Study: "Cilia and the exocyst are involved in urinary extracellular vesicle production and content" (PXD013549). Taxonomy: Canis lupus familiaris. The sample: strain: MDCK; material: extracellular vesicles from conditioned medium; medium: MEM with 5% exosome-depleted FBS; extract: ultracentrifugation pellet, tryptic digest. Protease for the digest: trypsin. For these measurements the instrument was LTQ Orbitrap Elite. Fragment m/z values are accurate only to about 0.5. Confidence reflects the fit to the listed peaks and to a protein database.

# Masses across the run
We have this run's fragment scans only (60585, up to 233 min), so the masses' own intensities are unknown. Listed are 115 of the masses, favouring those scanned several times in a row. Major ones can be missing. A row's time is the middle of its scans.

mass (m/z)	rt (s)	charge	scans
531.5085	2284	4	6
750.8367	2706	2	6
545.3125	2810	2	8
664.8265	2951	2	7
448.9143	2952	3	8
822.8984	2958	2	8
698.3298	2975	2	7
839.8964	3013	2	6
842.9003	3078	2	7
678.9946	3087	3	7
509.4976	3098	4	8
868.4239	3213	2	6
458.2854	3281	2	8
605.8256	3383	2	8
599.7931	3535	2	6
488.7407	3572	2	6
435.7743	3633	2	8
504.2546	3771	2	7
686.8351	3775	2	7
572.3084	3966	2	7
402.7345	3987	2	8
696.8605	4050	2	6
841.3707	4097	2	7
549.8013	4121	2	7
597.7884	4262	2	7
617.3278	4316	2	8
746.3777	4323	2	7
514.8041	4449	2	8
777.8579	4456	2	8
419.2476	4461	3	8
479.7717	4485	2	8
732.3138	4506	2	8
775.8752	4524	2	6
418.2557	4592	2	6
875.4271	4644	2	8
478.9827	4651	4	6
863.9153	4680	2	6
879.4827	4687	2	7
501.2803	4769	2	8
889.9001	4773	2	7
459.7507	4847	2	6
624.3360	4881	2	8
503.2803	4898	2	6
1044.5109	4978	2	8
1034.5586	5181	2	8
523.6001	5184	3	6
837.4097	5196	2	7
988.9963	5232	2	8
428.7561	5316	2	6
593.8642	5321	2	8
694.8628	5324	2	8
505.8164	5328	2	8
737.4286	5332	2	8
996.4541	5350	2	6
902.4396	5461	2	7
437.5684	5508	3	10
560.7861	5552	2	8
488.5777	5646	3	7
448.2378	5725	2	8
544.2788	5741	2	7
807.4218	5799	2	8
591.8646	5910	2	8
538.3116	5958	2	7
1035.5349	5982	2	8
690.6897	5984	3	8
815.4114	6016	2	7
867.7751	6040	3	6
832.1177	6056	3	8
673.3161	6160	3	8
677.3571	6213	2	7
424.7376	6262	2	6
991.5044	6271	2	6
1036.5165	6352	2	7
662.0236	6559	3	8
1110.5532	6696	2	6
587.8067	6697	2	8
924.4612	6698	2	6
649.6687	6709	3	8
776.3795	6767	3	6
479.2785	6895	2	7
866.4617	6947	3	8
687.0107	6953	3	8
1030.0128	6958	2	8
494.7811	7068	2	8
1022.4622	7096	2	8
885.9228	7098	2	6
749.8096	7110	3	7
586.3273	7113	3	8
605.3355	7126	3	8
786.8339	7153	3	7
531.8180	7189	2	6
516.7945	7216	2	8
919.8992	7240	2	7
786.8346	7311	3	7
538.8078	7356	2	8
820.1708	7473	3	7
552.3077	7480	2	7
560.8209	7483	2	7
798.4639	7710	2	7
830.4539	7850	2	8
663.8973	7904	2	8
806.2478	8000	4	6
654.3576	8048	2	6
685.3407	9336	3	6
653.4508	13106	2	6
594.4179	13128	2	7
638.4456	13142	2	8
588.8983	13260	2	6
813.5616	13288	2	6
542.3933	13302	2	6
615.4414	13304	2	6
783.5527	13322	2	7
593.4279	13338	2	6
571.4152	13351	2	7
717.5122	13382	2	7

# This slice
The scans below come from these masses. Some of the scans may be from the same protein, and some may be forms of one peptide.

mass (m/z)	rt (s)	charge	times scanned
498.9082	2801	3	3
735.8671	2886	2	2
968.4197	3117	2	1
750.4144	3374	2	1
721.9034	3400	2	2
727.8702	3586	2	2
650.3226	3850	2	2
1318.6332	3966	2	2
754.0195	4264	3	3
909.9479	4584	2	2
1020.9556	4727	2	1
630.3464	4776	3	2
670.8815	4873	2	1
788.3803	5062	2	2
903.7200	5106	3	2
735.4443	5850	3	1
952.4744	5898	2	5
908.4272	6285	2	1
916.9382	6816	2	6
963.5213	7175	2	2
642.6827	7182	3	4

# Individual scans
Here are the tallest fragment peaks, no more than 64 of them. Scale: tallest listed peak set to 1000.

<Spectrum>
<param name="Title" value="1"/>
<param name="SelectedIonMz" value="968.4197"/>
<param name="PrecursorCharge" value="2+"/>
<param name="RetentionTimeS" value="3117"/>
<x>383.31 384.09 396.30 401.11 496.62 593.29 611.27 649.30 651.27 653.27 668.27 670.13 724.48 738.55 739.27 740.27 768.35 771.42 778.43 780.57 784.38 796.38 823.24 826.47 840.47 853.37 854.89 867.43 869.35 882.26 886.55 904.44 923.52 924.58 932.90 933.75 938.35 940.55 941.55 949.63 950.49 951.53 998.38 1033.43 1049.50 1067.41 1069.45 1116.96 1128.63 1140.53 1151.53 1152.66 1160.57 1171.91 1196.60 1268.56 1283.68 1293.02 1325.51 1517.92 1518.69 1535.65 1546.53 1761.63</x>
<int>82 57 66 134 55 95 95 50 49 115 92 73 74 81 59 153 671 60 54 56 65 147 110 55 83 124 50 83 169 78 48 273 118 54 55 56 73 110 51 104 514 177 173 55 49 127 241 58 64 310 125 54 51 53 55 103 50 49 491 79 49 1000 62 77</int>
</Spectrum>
Candidate peptides:
1. SGAGQPLGQAAEESSC[Carbamidomethyl]C[Carbamidomethyl]AR (0.99)
Protein: Phospholipid scramblase (PLSCR3, A0A8C0Q6B3)
Explained peaks: 383.31 [b5-H2O], 401.11 [b5], 593.29 [b7-H2O], 611.27 [b7], 651.27 [b8-NH3], 653.27 [y5], 668.27 [b8], 740.27 [y6], 768.35 [y14^2], 778.43 [b9-H2O], 796.38 [b9], 867.43 [b10], 869.35 [y7], 938.35 [b11], 998.38 [y8], 1049.50 [b12-H2O], 1067.41 [b12], 1069.45 [y9], 1140.53 [y10], 1196.60 [b13], 1268.56 [y11], 1283.68 [b14], 1325.51 [y12], 1535.65 [y14], 1761.63 [b18]

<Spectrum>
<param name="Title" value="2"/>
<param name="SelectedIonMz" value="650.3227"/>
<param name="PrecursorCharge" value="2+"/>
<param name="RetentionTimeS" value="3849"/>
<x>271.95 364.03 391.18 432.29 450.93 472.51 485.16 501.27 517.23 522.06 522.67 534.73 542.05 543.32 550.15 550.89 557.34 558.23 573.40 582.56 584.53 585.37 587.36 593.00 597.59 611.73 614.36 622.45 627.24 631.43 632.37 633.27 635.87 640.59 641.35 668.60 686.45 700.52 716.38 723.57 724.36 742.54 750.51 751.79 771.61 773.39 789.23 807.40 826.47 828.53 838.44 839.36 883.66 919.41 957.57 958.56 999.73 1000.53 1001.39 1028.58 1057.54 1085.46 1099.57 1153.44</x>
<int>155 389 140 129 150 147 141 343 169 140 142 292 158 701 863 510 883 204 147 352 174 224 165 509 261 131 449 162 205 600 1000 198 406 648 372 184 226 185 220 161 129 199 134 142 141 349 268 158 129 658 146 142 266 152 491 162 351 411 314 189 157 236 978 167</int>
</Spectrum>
Candidate peptides:
1. DVGAETLLHGC[Carbamidomethyl]K (0.99)
Protein: Cytosolic non-specific dipeptidase (CNDP2, A0A8C0LZG9)
Explained peaks: 501.27 [y4], 543.32 [y10^2], 573.40 [b6], 593.00 [y11^2], 614.36 [y5], 686.45 [b7], 828.53 [y7], 957.57 [y8], 958.56 [y8 M+1], 1028.58 [y9], 1085.46 [y10], 1153.44 [b11]

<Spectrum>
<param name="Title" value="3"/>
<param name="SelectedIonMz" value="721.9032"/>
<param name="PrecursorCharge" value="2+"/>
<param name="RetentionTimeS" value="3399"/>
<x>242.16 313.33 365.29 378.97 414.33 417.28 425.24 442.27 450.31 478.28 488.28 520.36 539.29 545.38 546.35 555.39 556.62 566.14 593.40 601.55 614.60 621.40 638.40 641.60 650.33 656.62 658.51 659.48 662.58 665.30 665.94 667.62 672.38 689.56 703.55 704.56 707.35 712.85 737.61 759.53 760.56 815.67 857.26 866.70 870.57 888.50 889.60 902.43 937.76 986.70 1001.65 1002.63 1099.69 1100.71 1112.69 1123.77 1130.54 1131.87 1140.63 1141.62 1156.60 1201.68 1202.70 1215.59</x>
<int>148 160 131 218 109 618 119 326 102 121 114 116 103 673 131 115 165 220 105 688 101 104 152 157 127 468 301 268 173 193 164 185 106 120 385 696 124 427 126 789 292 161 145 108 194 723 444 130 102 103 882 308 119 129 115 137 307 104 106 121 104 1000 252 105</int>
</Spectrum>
Candidate peptides:
1. LQAEIETLKNQR (0.99)
Protein: Keratin, type II cytoskeletal 8 (KRT8, A0A8C0TLW9) (or a close relative)
Explained peaks: 242.16 [b2], 313.33 [b3], 414.33 [a4], 417.28 [y3], 425.24 [b4-NH3], 442.27 [b4], 545.38 [y4], 546.35 [y4 M+1], 555.39 [b5], 566.14 [y9^2], 601.55 [y10^2], 658.51 [y5], 712.85 [parent-H2O^2], 759.53 [y6], 760.56 [y6 M+1], 870.57 [y7-H2O or a8], 888.50 [y7], 889.60 [y7 M+1], 1001.65 [y8], 1002.63 [y8 M+1], 1112.69 [y9-H2O or a10], 1130.54 [y9], 1140.63 [b10], 1201.68 [y10], 1202.70 [y10 M+1]

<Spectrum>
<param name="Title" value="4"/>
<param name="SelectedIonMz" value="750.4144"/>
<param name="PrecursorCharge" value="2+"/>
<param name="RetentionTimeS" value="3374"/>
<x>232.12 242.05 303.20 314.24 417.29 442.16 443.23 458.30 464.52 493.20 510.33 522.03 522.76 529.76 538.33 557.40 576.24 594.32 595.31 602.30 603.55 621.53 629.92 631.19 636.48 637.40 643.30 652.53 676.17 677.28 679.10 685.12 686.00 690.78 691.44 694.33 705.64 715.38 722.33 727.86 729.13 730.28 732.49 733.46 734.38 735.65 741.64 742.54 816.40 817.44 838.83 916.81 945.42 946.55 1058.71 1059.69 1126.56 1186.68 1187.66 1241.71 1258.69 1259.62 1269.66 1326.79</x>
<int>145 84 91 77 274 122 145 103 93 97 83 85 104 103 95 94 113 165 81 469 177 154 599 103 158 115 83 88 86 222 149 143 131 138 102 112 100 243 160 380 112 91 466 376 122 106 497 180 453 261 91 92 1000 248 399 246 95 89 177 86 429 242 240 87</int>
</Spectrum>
Relative to scan 3, this peptide measures about 57.02 Da heavier. Shared peaks include that scan's b2, b4 and y3. Moved by the same mass: that scan's y4 to 602.30, y5 to 715.38, y6 to 816.40, y7 to 945.42, y8 to 1058.71.
Candidate peptides:
1. LQAEIETLK[Carbamidomethyl]NQR (0.90)
Protein: Keratin, type II cytoskeletal 8 (KRT8, A0A8C0TLW9) (or a close relative)
Explained peaks: 242.05 [b2], 303.20 [y2], 417.29 [y3], 442.16 [b4], 529.76 [y8^2], 538.33 [b5-NH3], 594.32 [y9^2], 602.30 [y4], 629.92 [y10^2], 715.38 [y5], 741.64 [parent-H2O^2], 816.40 [y6], 817.44 [y6 M+1], 945.42 [y7], 946.55 [y7 M+1], 1058.71 [y8], 1059.69 [y8 M+1], 1187.66 [y9], 1258.69 [y10], 1259.62 [y10 M+1]

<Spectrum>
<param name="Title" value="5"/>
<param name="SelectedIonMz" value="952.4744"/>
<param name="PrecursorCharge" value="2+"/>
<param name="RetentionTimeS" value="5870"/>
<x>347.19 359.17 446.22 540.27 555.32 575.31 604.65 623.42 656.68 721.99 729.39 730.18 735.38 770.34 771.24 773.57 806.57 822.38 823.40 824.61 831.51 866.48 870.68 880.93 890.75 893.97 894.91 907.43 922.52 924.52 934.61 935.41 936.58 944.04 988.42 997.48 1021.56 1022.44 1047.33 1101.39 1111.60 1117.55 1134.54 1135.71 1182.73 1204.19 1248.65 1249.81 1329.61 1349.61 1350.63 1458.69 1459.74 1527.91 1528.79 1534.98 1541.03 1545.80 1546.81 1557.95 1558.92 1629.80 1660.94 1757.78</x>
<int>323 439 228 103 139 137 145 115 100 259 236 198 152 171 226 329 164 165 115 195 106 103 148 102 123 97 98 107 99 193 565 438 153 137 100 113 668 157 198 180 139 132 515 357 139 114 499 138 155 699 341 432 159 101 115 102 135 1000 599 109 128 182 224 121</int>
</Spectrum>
Candidate peptides:
1. KDDPVTNLNNAFEVAEK (0.99)
Protein: Actinin alpha 4 (ACTN4, A0A8C0N644)
Explained peaks: 347.19 [y3], 359.17 [b3], 446.22 [y4], 555.32 [b5], 575.31 [y5], 770.34 [b7], 773.57 [y14^2], 866.48 [b8-NH3], 907.43 [y8], 997.48 [b9], 1021.56 [y9], 1022.44 [y9 M+1], 1111.60 [b10], 1117.55 [y10-NH3], 1134.54 [y10], 1135.71 [y10 M+1], 1182.73 [b11], 1248.65 [y11], 1249.81 [y11 M+1], 1329.61 [b12], 1349.61 [y12], 1350.63 [y12 M+1], 1458.69 [b13], 1459.74 [b13 M+1], 1528.79 [y14-NH3], 1545.80 [y14], 1546.81 [y14 M+1], 1660.94 [y15], 1757.78 [b16]

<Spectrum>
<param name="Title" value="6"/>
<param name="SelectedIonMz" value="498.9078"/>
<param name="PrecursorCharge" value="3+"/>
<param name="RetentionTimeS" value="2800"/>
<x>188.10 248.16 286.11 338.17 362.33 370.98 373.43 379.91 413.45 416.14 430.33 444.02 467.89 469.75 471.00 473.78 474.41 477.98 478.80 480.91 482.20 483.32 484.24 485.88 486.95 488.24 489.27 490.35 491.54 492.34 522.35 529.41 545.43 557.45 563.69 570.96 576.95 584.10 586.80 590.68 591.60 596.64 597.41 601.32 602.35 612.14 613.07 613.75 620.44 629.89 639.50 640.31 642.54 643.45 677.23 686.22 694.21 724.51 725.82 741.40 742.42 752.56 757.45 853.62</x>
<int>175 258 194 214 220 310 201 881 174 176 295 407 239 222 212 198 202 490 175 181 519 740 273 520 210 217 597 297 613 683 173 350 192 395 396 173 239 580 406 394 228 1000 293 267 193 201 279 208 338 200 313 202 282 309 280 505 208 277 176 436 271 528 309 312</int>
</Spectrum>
Candidate peptides: unidentified

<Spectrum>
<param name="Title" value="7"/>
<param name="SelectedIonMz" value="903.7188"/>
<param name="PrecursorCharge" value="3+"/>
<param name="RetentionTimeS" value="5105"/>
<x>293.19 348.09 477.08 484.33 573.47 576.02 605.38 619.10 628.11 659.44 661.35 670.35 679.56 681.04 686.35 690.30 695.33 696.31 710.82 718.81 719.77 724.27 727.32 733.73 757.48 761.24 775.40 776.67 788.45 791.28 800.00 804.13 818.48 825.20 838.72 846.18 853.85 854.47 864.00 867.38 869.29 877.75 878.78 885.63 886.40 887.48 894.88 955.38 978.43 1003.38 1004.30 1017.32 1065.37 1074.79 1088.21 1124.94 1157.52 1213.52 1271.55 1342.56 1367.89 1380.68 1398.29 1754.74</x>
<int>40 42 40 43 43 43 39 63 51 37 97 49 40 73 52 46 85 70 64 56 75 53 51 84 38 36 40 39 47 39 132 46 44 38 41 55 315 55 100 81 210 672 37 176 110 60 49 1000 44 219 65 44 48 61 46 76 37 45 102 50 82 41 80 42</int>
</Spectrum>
Candidate peptides:
1. NQYHDC[Carbamidomethyl]NAPGPLAC[Carbamidomethyl]GVPYTC[Carbamidomethyl]C[Carbamidomethyl]VR (0.90)
Protein: Tetraspanin-15 (TSPAN15, A0A8I3N6B0)
Explained peaks: 695.33 [y5], 710.82 [b13-H2O^2], 800.00 [b14^2], 853.85 [y15^2], 869.29 [b16-H2O^2 or b16-NH3^2], 877.75 [b16^2], 955.38 [y7], 1003.38 [b8], 1004.30 [b8 M+1], 1157.52 [b10], 1271.55 [y10], 1342.56 [y11], 1754.74 [b16]

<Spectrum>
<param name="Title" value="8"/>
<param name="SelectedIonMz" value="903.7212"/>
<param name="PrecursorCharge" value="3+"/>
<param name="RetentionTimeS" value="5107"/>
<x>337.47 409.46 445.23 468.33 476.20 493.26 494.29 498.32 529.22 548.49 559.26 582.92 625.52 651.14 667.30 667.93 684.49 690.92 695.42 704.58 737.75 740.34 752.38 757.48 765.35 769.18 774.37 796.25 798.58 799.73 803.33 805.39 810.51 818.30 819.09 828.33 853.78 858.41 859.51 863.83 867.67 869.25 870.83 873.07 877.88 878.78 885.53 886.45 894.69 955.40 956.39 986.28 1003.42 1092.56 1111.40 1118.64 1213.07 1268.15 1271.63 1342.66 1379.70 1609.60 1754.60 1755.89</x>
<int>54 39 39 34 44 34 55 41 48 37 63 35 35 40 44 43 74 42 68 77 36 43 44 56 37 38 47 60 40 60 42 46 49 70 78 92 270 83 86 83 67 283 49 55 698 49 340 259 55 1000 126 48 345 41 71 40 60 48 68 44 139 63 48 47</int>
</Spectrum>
Same precursor as scan 7 and at about the same time. The peaks in common include scan 7's b8, b16, b16^2, y5, y7, y10, y11 and y15^2.
Candidate peptides:
1. NQYHDC[Carbamidomethyl]NAPGPLAC[Carbamidomethyl]GVPYTC[Carbamidomethyl]C[Carbamidomethyl]VR (0.99)
Protein: Tetraspanin-15 (TSPAN15, A0A8I3N6B0)
Explained peaks: 684.49 [b12^2], 695.42 [y5], 805.39 [y14^2], 818.30 [b6], 828.33 [b15^2], 853.78 [y15^2], 858.41 [y6], 869.25 [b16-H2O^2 or b16-NH3^2], 877.88 [b16^2], 955.40 [y7], 956.39 [y7 M+1], 986.28 [b8-NH3], 1003.42 [b8], 1111.40 [y9], 1268.15 [b22^2], 1271.63 [y10], 1342.66 [y11], 1754.60 [b16]

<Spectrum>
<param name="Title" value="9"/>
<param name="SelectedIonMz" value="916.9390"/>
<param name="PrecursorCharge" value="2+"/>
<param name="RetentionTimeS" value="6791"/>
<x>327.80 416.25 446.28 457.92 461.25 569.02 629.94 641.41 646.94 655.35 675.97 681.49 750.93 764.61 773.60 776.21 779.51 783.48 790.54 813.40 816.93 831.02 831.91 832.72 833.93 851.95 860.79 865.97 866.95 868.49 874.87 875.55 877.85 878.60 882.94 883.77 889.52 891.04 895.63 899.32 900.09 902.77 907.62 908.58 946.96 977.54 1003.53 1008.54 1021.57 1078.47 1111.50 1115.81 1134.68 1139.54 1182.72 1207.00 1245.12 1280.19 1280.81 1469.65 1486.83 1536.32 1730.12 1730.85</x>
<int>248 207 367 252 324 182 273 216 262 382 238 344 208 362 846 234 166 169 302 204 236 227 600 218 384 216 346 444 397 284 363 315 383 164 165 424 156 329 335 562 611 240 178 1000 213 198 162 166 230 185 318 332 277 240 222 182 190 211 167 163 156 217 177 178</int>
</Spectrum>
Compared with scan 5, this peptide measures about 71.07 Da lighter. The peaks in common include that scan's y4, y8, y9, y10 and y14^2. Moved by the same mass: scan 5's b11 to 1111.50 (b10 here).
Candidate peptides:
1. [Carbamidomethyl]-DDPVTNLNNAFEVAEK (0.75)
2. D[Carbamidomethyl]DPVTNLNNAFEVAEK (0.10)
Protein: Actinin alpha 4 (ACTN4, A0A8C0N644)
Explained peaks, taking the likeliest candidate: 446.28 [y4], 773.60 [y14^2], 831.02 [y15^2], 889.52 [y8-H2O], 907.62 [y8], 1003.53 [y9-H2O], 1021.57 [y9], 1111.50 [b10], 1134.68 [y10], 1469.65 [b13-NH3], 1486.83 [b13]

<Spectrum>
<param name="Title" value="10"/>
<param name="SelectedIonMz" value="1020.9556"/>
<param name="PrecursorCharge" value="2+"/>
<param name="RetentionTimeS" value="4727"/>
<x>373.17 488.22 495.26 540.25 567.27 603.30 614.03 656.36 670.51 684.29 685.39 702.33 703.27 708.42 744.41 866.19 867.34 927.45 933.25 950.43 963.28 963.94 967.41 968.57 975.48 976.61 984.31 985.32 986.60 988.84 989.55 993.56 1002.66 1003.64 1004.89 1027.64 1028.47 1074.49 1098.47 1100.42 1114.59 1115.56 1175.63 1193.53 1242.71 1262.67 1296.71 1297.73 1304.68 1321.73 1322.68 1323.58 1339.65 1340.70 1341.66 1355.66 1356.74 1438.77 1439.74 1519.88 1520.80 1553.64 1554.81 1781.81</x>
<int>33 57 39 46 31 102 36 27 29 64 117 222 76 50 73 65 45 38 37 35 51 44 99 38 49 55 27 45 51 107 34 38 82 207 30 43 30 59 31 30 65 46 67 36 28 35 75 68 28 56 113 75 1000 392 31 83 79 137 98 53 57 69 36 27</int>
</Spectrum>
Candidate peptides:
1. DKEDDVPQFTSAGENFNK (0.90)
Protein: Cytosol aminopeptidase (LAP3, A0A8C0M6L4)
Explained peaks: 373.17 [b3], 488.22 [b4], 603.30 [b5], 670.51 [y12^2], 684.29 [b6-H2O], 685.39 [b6-NH3], 702.33 [b6], 703.27 [b6 M+1], 708.42 [y6], 927.45 [b8], 950.43 [y9-NH3], 967.41 [y9], 968.57 [y9 M+1], 1074.49 [b9], 1114.59 [y10], 1115.56 [y10 M+1], 1175.63 [b10], 1242.71 [y11], 1262.67 [b11], 1321.73 [y12-H2O], 1322.68 [y12-NH3], 1323.58 [y12-NH3 M+1], 1339.65 [y12], 1340.70 [y12 M+1], 1438.77 [y13], 1439.74 [y13 M+1]

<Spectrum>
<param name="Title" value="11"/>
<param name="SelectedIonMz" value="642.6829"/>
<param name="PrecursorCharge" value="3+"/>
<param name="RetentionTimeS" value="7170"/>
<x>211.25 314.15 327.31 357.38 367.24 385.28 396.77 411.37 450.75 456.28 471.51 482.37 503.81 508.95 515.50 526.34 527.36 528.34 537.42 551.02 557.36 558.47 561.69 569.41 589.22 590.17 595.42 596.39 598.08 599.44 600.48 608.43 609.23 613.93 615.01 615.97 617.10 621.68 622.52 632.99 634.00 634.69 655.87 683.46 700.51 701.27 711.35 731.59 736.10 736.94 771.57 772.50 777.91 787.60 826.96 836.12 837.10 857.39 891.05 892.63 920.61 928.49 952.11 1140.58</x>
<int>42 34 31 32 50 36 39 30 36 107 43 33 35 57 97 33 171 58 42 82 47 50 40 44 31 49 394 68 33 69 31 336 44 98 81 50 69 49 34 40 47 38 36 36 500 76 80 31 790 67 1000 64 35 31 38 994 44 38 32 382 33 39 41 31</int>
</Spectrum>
Candidate peptides:
1. AALEAAIADAEQRGELAVK (0.99)
Protein: Keratin, type II cytoskeletal 8 (KRT8, A0A8C0TLW9) (or a close relative)
Explained peaks: 367.24 [b4-H2O], 385.28 [b4], 456.28 [b5], 515.50 [y9^2], 527.36 [b6], 528.34 [b6 M+1], 551.02 [y10^2], 595.42 [y17^3], 608.43 [y11^2], 655.87 [b13^2], 700.51 [y13^2], 711.35 [b8], 736.10 [y14^2], 771.57 [y15^2], 836.12 [y16^2], 892.63 [y17^2]

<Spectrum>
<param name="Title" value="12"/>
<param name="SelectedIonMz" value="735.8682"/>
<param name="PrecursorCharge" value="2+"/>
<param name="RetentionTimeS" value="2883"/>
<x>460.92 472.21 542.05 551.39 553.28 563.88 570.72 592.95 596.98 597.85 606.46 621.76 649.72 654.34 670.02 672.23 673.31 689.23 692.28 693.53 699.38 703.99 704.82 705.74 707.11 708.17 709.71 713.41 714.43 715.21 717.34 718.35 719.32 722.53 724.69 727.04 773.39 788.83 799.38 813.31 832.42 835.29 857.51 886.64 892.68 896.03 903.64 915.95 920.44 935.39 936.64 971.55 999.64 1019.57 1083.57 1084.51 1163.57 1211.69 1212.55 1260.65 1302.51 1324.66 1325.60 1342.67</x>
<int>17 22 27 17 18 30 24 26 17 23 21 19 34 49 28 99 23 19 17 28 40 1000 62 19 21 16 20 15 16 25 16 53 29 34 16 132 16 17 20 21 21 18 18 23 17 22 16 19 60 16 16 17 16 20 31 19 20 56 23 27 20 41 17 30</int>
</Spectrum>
Candidate peptides:
1. SRVEAETM[Oxidation]YQIK (0.99)
Protein: Keratin, type II cytoskeletal 8 (KRT8, A0A8C0TLW9) (or a close relative)
Explained peaks: 472.21 [b4], 654.34 [b6-H2O], 672.23 [b6], 673.31 [b6 M+1], 727.04 [parent-H2O^2], 920.44 [b8], 1083.57 [b9], 1084.51 [b9 M+1], 1211.69 [b10], 1212.55 [b10 M+1], 1324.66 [b11], 1325.60 [b11 M+1]

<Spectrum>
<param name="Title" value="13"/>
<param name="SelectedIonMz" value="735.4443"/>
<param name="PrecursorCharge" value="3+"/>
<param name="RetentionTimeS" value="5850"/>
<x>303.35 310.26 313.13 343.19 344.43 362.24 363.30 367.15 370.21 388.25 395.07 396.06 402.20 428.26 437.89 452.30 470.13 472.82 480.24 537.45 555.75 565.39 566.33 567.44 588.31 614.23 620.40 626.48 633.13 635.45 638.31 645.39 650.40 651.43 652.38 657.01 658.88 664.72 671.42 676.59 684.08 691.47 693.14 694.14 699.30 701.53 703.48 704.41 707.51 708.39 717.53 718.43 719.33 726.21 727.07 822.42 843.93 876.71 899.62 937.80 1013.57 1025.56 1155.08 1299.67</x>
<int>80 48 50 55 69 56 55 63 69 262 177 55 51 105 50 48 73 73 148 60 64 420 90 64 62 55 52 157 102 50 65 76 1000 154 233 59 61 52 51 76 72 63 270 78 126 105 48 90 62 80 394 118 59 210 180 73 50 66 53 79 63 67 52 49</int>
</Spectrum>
Candidate peptides: no peptide assigned

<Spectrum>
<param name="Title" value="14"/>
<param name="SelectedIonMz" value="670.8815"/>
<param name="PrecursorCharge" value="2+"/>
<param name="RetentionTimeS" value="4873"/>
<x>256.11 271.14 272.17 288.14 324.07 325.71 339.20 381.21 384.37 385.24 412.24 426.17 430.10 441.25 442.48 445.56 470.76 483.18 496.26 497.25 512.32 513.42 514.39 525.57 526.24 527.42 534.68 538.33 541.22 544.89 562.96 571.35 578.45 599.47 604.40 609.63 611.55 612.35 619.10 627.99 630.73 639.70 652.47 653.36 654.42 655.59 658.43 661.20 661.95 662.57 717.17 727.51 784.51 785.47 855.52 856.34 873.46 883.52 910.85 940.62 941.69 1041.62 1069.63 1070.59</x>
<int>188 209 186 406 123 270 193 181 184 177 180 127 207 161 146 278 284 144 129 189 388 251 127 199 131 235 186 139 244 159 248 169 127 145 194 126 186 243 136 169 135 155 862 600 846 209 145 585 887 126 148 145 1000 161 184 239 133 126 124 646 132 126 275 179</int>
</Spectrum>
Candidate peptides:
1. SEALGVGDVKLPR (0.99)
Protein: Testin (TES, A0M8U6)
Explained peaks: 272.17 [y2], 288.14 [b3], 513.42 [y4], 527.42 [y10^2], 562.96 [y11^2], 612.35 [y5], 661.95 [parent-H2O^2], 727.51 [y6], 784.51 [y7], 785.47 [y7 M+1], 883.52 [y8], 940.62 [y9], 941.69 [y9 M+1], 1069.63 [b11], 1070.59 [b11 M+1]

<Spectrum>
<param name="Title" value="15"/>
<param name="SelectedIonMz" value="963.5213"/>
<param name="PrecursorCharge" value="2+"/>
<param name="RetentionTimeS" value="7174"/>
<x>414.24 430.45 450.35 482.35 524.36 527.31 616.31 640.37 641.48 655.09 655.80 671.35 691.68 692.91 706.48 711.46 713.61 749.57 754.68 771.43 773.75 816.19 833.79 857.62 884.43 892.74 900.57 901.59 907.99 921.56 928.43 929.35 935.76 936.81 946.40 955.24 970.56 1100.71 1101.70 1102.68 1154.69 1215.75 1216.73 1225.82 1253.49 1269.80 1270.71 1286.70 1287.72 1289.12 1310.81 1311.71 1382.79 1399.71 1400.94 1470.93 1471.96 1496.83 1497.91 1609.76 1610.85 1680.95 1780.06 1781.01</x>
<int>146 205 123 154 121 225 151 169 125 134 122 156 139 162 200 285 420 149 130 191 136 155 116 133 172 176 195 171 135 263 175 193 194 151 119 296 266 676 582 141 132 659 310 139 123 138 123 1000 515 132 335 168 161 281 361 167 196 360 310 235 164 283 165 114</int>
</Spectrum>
Same neutral mass as scan 11, at another charge and at about the same time. Recurring here: that scan's b6, b8, y15^2 and y17^2.
Candidate peptides:
1. AALEAAIADAEQRGELAVK (0.99)
Protein: Keratin, type II cytoskeletal 8 (KRT8, A0A8C0TLW9) (or a close relative)
Explained peaks: 430.45 [y4], 527.31 [b6], 616.31 [y6], 640.37 [b7], 711.46 [b8], 771.43 [y15^2], 892.74 [y17^2], 900.57 [y8], 1100.71 [y10], 1101.70 [y10 M+1], 1154.69 [b12], 1215.75 [y11], 1216.73 [y11 M+1], 1286.70 [y12], 1287.72 [y12 M+1], 1310.81 [b13], 1311.71 [b13 M+1], 1382.79 [y13-NH3], 1399.71 [y13], 1470.93 [y14], 1496.83 [b15], 1497.91 [b15 M+1], 1609.76 [b16], 1610.85 [b16 M+1], 1680.95 [b17], 1780.06 [b18], 1781.01 [b18 M+1]

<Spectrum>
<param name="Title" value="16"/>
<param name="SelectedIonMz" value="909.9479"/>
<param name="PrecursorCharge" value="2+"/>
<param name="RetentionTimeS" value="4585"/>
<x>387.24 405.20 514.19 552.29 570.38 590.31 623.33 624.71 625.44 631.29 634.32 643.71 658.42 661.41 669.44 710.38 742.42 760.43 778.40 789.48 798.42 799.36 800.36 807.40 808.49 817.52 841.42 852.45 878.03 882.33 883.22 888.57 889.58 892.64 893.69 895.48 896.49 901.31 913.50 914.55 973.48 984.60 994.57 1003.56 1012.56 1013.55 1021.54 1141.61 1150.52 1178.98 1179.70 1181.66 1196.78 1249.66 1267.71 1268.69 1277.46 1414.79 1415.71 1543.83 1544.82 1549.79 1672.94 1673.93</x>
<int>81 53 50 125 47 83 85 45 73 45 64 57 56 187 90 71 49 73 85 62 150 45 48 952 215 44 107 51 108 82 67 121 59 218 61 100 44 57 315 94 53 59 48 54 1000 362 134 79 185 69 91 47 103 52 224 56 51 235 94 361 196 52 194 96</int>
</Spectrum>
Candidate peptides:
1. SRGPATVEDVPSAFEEK (0.99)
Protein: GIPC PDZ domain containing family member 1 (GIPC1, A0A8P0PH45)
Explained peaks: 387.24 [y3-H2O], 405.20 [y3], 552.29 [y4], 570.38 [b6], 623.33 [y5], 669.44 [b7], 710.38 [y6], 789.48 [y7-H2O], 798.42 [b8], 799.36 [b8 M+1], 807.40 [y7], 808.49 [y7 M+1], 888.57 [y8-H2O], 895.48 [b9-H2O], 913.50 [b9], 914.55 [b9 M+1], 984.60 [a10], 994.57 [b10-H2O], 1003.56 [y9-H2O], 1012.56 [b10], 1013.55 [b10 M+1], 1021.54 [y9], 1150.52 [y10], 1179.70 [b12-NH3], 1196.78 [b12], 1267.71 [b13], 1268.69 [b13 M+1], 1414.79 [b14], 1415.71 [b14 M+1], 1543.83 [b15], 1544.82 [b15 M+1], 1672.94 [b16], 1673.93 [b16 M+1]

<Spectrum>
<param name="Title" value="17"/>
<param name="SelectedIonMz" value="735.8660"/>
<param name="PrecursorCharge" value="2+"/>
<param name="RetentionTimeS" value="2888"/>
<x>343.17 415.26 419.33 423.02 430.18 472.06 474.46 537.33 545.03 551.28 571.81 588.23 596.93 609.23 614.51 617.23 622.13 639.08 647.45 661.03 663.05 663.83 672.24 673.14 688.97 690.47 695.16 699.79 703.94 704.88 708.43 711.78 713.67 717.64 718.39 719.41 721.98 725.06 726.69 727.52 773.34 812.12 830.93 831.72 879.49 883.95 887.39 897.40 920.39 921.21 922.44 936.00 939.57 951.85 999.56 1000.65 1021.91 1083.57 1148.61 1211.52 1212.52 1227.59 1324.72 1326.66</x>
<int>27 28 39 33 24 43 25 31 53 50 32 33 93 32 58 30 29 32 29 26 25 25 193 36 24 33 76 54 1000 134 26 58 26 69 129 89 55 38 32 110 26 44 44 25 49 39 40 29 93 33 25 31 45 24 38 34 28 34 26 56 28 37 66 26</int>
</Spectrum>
The same precursor as scan 12 and at about the same time. The peaks in common include that scan's b6, b8, b9, b10 and b11.
Candidate peptides:
1. SRVEAETM[Oxidation]YQIK (0.99)
Protein: Keratin, type II cytoskeletal 8 (KRT8, A0A8C0TLW9) (or a close relative)
Explained peaks: 343.17 [b3], 551.28 [y4], 672.24 [b6], 673.14 [b6 M+1], 773.34 [b7], 920.39 [b8], 921.21 [b8 M+1], 1083.57 [b9], 1211.52 [b10], 1212.52 [b10 M+1], 1227.59 [y10], 1324.72 [b11]

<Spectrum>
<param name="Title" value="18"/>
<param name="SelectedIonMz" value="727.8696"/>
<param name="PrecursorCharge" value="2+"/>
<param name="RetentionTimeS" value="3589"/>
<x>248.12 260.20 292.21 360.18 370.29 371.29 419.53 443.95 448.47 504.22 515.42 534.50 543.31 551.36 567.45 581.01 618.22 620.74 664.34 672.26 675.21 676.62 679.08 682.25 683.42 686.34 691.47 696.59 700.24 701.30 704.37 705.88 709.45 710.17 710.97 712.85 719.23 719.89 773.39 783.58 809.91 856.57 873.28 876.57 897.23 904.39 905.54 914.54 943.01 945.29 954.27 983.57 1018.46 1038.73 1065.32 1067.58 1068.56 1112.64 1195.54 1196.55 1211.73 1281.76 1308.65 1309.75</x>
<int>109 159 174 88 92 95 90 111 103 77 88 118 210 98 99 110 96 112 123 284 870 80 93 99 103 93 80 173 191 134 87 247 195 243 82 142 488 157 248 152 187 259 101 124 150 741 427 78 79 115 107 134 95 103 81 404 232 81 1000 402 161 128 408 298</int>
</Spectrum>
Compared with scan 17, the neutral mass is about 15.99 Da lighter. Recurring here: that scan's b6, b7 and y4. Shifted by that mass: scan 17's b8 to 904.39, b9 to 1067.58, b10 to 1195.54, b11 to 1308.65, y10 to 1211.73.
Candidate peptides:
1. SRVEAETMYQIK (0.99)
Protein: Keratin, type II cytoskeletal 8 (KRT8, A0A8C0TLW9) (or a close relative)
Explained peaks: 260.20 [y2], 370.29 [y3-H2O], 371.29 [y3-NH3], 543.31 [b5], 551.36 [y4], 664.34 [y5-H2O], 672.26 [b6], 682.25 [y5], 719.23 [parent-H2O^2], 773.39 [b7], 904.39 [b8], 905.54 [b8 M+1], 983.57 [y8], 1067.58 [b9], 1068.56 [b9 M+1], 1112.64 [y9], 1195.54 [b10], 1196.55 [b10 M+1], 1211.73 [y10], 1308.65 [b11], 1309.75 [b11 M+1]

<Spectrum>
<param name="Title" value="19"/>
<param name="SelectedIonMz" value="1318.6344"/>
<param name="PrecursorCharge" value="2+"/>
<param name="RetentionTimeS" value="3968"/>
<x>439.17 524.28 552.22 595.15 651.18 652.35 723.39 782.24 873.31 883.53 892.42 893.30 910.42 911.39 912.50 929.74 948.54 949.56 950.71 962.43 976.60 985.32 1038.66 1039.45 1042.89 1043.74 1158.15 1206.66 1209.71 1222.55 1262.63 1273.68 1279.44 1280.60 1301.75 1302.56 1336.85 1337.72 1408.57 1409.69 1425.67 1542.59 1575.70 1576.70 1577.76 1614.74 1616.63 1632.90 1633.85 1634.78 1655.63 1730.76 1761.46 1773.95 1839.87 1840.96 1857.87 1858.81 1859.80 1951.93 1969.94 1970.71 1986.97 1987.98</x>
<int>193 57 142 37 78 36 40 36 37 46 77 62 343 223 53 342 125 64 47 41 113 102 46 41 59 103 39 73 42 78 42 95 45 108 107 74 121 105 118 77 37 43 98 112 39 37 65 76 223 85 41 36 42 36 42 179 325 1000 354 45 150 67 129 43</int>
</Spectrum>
Candidate peptides:
1. [Gln->pyro-Glu]-QAQQIVQPQGPAAGGPSKPGC[Carbamidomethyl]YDNGK (0.99)
Protein: Fibronectin (FN1, A0A8C0T8Q8)
Explained peaks: 439.17 [b4], 524.28 [a5], 552.22 [b5], 892.42 [y8-H2O], 910.42 [y8], 911.39 [y8 M+1], 929.74 [y19^2], 976.60 [a9], 1038.66 [y9], 1042.89 [y21^2], 1222.55 [y11], 1262.63 [y12-NH3], 1279.44 [y12], 1575.70 [y16], 1576.70 [y16 M+1], 1614.74 [y17-H2O], 1839.87 [y19-H2O], 1857.87 [y19]

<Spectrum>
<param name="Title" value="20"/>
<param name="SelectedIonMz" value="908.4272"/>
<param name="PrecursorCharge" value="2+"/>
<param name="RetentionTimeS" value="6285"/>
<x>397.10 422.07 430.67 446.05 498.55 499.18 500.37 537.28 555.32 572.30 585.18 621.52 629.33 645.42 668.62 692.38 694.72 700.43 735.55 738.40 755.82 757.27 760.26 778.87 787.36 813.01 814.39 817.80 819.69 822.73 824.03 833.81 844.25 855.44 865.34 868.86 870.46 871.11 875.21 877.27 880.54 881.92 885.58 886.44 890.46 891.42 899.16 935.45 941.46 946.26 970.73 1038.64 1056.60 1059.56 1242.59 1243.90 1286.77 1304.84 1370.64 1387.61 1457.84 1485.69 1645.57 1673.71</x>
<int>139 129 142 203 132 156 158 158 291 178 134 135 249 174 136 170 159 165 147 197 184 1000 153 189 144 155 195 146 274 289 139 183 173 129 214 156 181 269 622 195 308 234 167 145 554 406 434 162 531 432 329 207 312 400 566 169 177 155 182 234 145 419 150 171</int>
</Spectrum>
Candidate peptides:
1. [Carbamidomethyl]-IC[Carbamidomethyl]DQWDALGSLTHSR (0.85)
Protein: Actinin alpha 4 (ACTN4, A0A8C0N644)
Explained peaks: 446.05 [b3], 500.37 [y4], 700.43 [y6], 757.27 [y7], 760.26 [b5], 870.46 [y8], 875.21 [b6], 899.16 [parent-H2O^2], 941.46 [y9], 946.26 [b7], 1056.60 [y10], 1059.56 [b8], 1242.59 [y11], 1370.64 [y12], 1485.69 [y13], 1645.57 [y14]

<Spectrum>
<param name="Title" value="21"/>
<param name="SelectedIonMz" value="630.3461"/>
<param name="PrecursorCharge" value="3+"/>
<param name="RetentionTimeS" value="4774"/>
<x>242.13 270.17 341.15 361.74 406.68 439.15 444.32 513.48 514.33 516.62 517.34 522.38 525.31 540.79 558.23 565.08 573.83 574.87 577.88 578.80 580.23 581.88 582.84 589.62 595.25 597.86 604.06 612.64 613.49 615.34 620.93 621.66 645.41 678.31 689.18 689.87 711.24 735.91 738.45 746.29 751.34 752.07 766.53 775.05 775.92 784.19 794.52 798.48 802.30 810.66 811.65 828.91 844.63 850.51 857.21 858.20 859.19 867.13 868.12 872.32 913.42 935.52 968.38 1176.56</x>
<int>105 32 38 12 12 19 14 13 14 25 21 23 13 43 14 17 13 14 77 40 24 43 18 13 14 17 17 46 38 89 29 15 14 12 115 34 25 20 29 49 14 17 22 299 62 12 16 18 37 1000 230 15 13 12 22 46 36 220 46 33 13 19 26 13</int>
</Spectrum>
Candidate peptides:
1. [Carbamidomethyl]-VLAGDKNFITAEELRR (0.85)
Protein: Actinin alpha 4 (ACTN4, A0A8C0N644)
Explained peaks: 242.13 [a2], 270.17 [b2], 341.15 [b3], 540.79 [y14^3], 689.18 [y11^2], 738.45 [b7-NH3], 746.29 [y12^2], 775.05 [y13^2], 810.66 [y14^2], 867.13 [y15^2]

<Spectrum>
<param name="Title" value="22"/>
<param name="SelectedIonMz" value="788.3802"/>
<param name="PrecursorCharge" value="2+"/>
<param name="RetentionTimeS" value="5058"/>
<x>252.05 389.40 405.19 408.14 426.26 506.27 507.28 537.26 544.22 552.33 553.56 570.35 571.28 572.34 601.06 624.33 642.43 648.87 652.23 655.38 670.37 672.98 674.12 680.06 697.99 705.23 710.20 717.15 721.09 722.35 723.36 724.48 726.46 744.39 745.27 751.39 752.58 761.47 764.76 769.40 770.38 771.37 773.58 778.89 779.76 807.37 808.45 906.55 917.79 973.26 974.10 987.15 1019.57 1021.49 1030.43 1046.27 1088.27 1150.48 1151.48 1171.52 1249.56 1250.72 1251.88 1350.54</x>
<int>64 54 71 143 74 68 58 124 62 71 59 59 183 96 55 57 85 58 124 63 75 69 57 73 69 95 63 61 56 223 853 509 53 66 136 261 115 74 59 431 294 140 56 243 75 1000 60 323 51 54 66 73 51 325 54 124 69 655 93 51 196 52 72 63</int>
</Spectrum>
Against scan 16, the neutral mass is about 243.14 Da lighter. Shared peaks include scan 16's y3, y4, y6, y7, y9 and y10. Moved by the same mass: that scan's b7 to 426.26 (b5 here), b9 to 670.37 (b7 here), b10 to 769.40 (b8 here), b14 to 1171.52 (b12 here).
Candidate peptides:
1. GPATVEDVPSAFEEK (0.98)
Protein: GIPC PDZ domain containing family member 1 (GIPC1, A0A8P0PH45)
Explained peaks: 405.19 [y3], 408.14 [b5-H2O], 426.26 [b5], 537.26 [b6-H2O], 552.33 [y4], 652.23 [b7-H2O], 670.37 [b7], 710.20 [y6], 751.39 [b8-H2O], 752.58 [b8-H2O M+1], 769.40 [b8], 807.37 [y7], 808.45 [y7 M+1], 906.55 [y8], 1021.49 [y9], 1150.48 [y10], 1151.48 [y10 M+1], 1171.52 [b12], 1249.56 [y11], 1250.72 [y11 M+1]

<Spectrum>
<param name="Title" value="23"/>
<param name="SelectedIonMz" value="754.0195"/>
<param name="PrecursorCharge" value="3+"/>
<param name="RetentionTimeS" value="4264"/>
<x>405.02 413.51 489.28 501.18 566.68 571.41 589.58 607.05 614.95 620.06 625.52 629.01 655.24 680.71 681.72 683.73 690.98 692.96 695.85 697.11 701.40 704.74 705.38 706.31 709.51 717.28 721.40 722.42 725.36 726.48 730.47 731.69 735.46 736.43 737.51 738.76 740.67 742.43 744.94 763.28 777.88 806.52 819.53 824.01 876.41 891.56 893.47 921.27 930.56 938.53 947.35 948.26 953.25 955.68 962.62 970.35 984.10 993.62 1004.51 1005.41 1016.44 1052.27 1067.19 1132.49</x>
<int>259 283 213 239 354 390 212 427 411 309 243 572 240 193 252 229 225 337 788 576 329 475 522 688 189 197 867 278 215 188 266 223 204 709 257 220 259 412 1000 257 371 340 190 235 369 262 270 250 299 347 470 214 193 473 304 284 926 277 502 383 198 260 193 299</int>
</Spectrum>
Candidate peptides: unassigned

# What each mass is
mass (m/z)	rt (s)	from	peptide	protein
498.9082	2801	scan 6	not assigned	-
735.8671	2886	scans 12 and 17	SRVEAETM[Oxidation]YQIK	KRT8 (or a close relative)
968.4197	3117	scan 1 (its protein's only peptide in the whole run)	SGAGQPLGQAAEESSC[Carbamidomethyl]C[Carbamidomethyl]AR	PLSCR3 (rests on one peptide)
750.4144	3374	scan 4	LQAEIETLK[Carbamidomethyl]NQR	KRT8 (or a close relative)
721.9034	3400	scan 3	LQAEIETLKNQR	KRT8 (or a close relative)
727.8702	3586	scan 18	SRVEAETMYQIK	KRT8 (or a close relative)
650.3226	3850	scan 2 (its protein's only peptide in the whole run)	DVGAETLLHGC[Carbamidomethyl]K	CNDP2 (rests on one peptide)
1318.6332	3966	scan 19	[Gln->pyro-Glu]-QAQQIVQPQGPAAGGPSKPGC[Carbamidomethyl]YDNGK	FN1
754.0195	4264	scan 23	not assigned	-
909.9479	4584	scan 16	SRGPATVEDVPSAFEEK	GIPC1
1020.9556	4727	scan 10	DKEDDVPQFTSAGENFNK	LAP3
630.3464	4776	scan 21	[Carbamidomethyl]-VLAGDKNFITAEELRR	ACTN4
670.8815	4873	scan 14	SEALGVGDVKLPR	TES
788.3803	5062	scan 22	GPATVEDVPSAFEEK	GIPC1
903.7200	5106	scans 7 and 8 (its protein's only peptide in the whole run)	NQYHDC[Carbamidomethyl]NAPGPLAC[Carbamidomethyl]GVPYTC[Carbamidomethyl]C[Carbamidomethyl]VR	TSPAN15 (rests on one peptide)
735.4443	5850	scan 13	not assigned	-
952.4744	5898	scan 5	KDDPVTNLNNAFEVAEK	ACTN4
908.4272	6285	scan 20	[Carbamidomethyl]-IC[Carbamidomethyl]DQWDALGSLTHSR	ACTN4
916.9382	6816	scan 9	[Carbamidomethyl]-DDPVTNLNNAFEVAEK (site uncertain)	ACTN4
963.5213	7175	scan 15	AALEAAIADAEQRGELAVK	KRT8 (or a close relative)
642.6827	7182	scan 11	AALEAAIADAEQRGELAVK	KRT8 (or a close relative)

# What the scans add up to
- Scans 3, 4, 11, 12, 15, 17 and 18: 3 peptides of Keratin, type II cytoskeletal 8 (KRT8, A0A8C0TLW9). These scans cover residues 282-293 and 325-355 of its 491 residues.
- Scans 5, 9, 20 and 21: 4 peptides of Actinin alpha 4 (ACTN4, A0A8C0N644). These scans cover residues 217-233, 498-512 and 854-869 of its 889 residues.
- Scans 16 and 22: 2 peptides of GIPC PDZ domain containing family member 1 (GIPC1, A0A8P0PH45). These scans cover residues 278-294 of its 448 residues.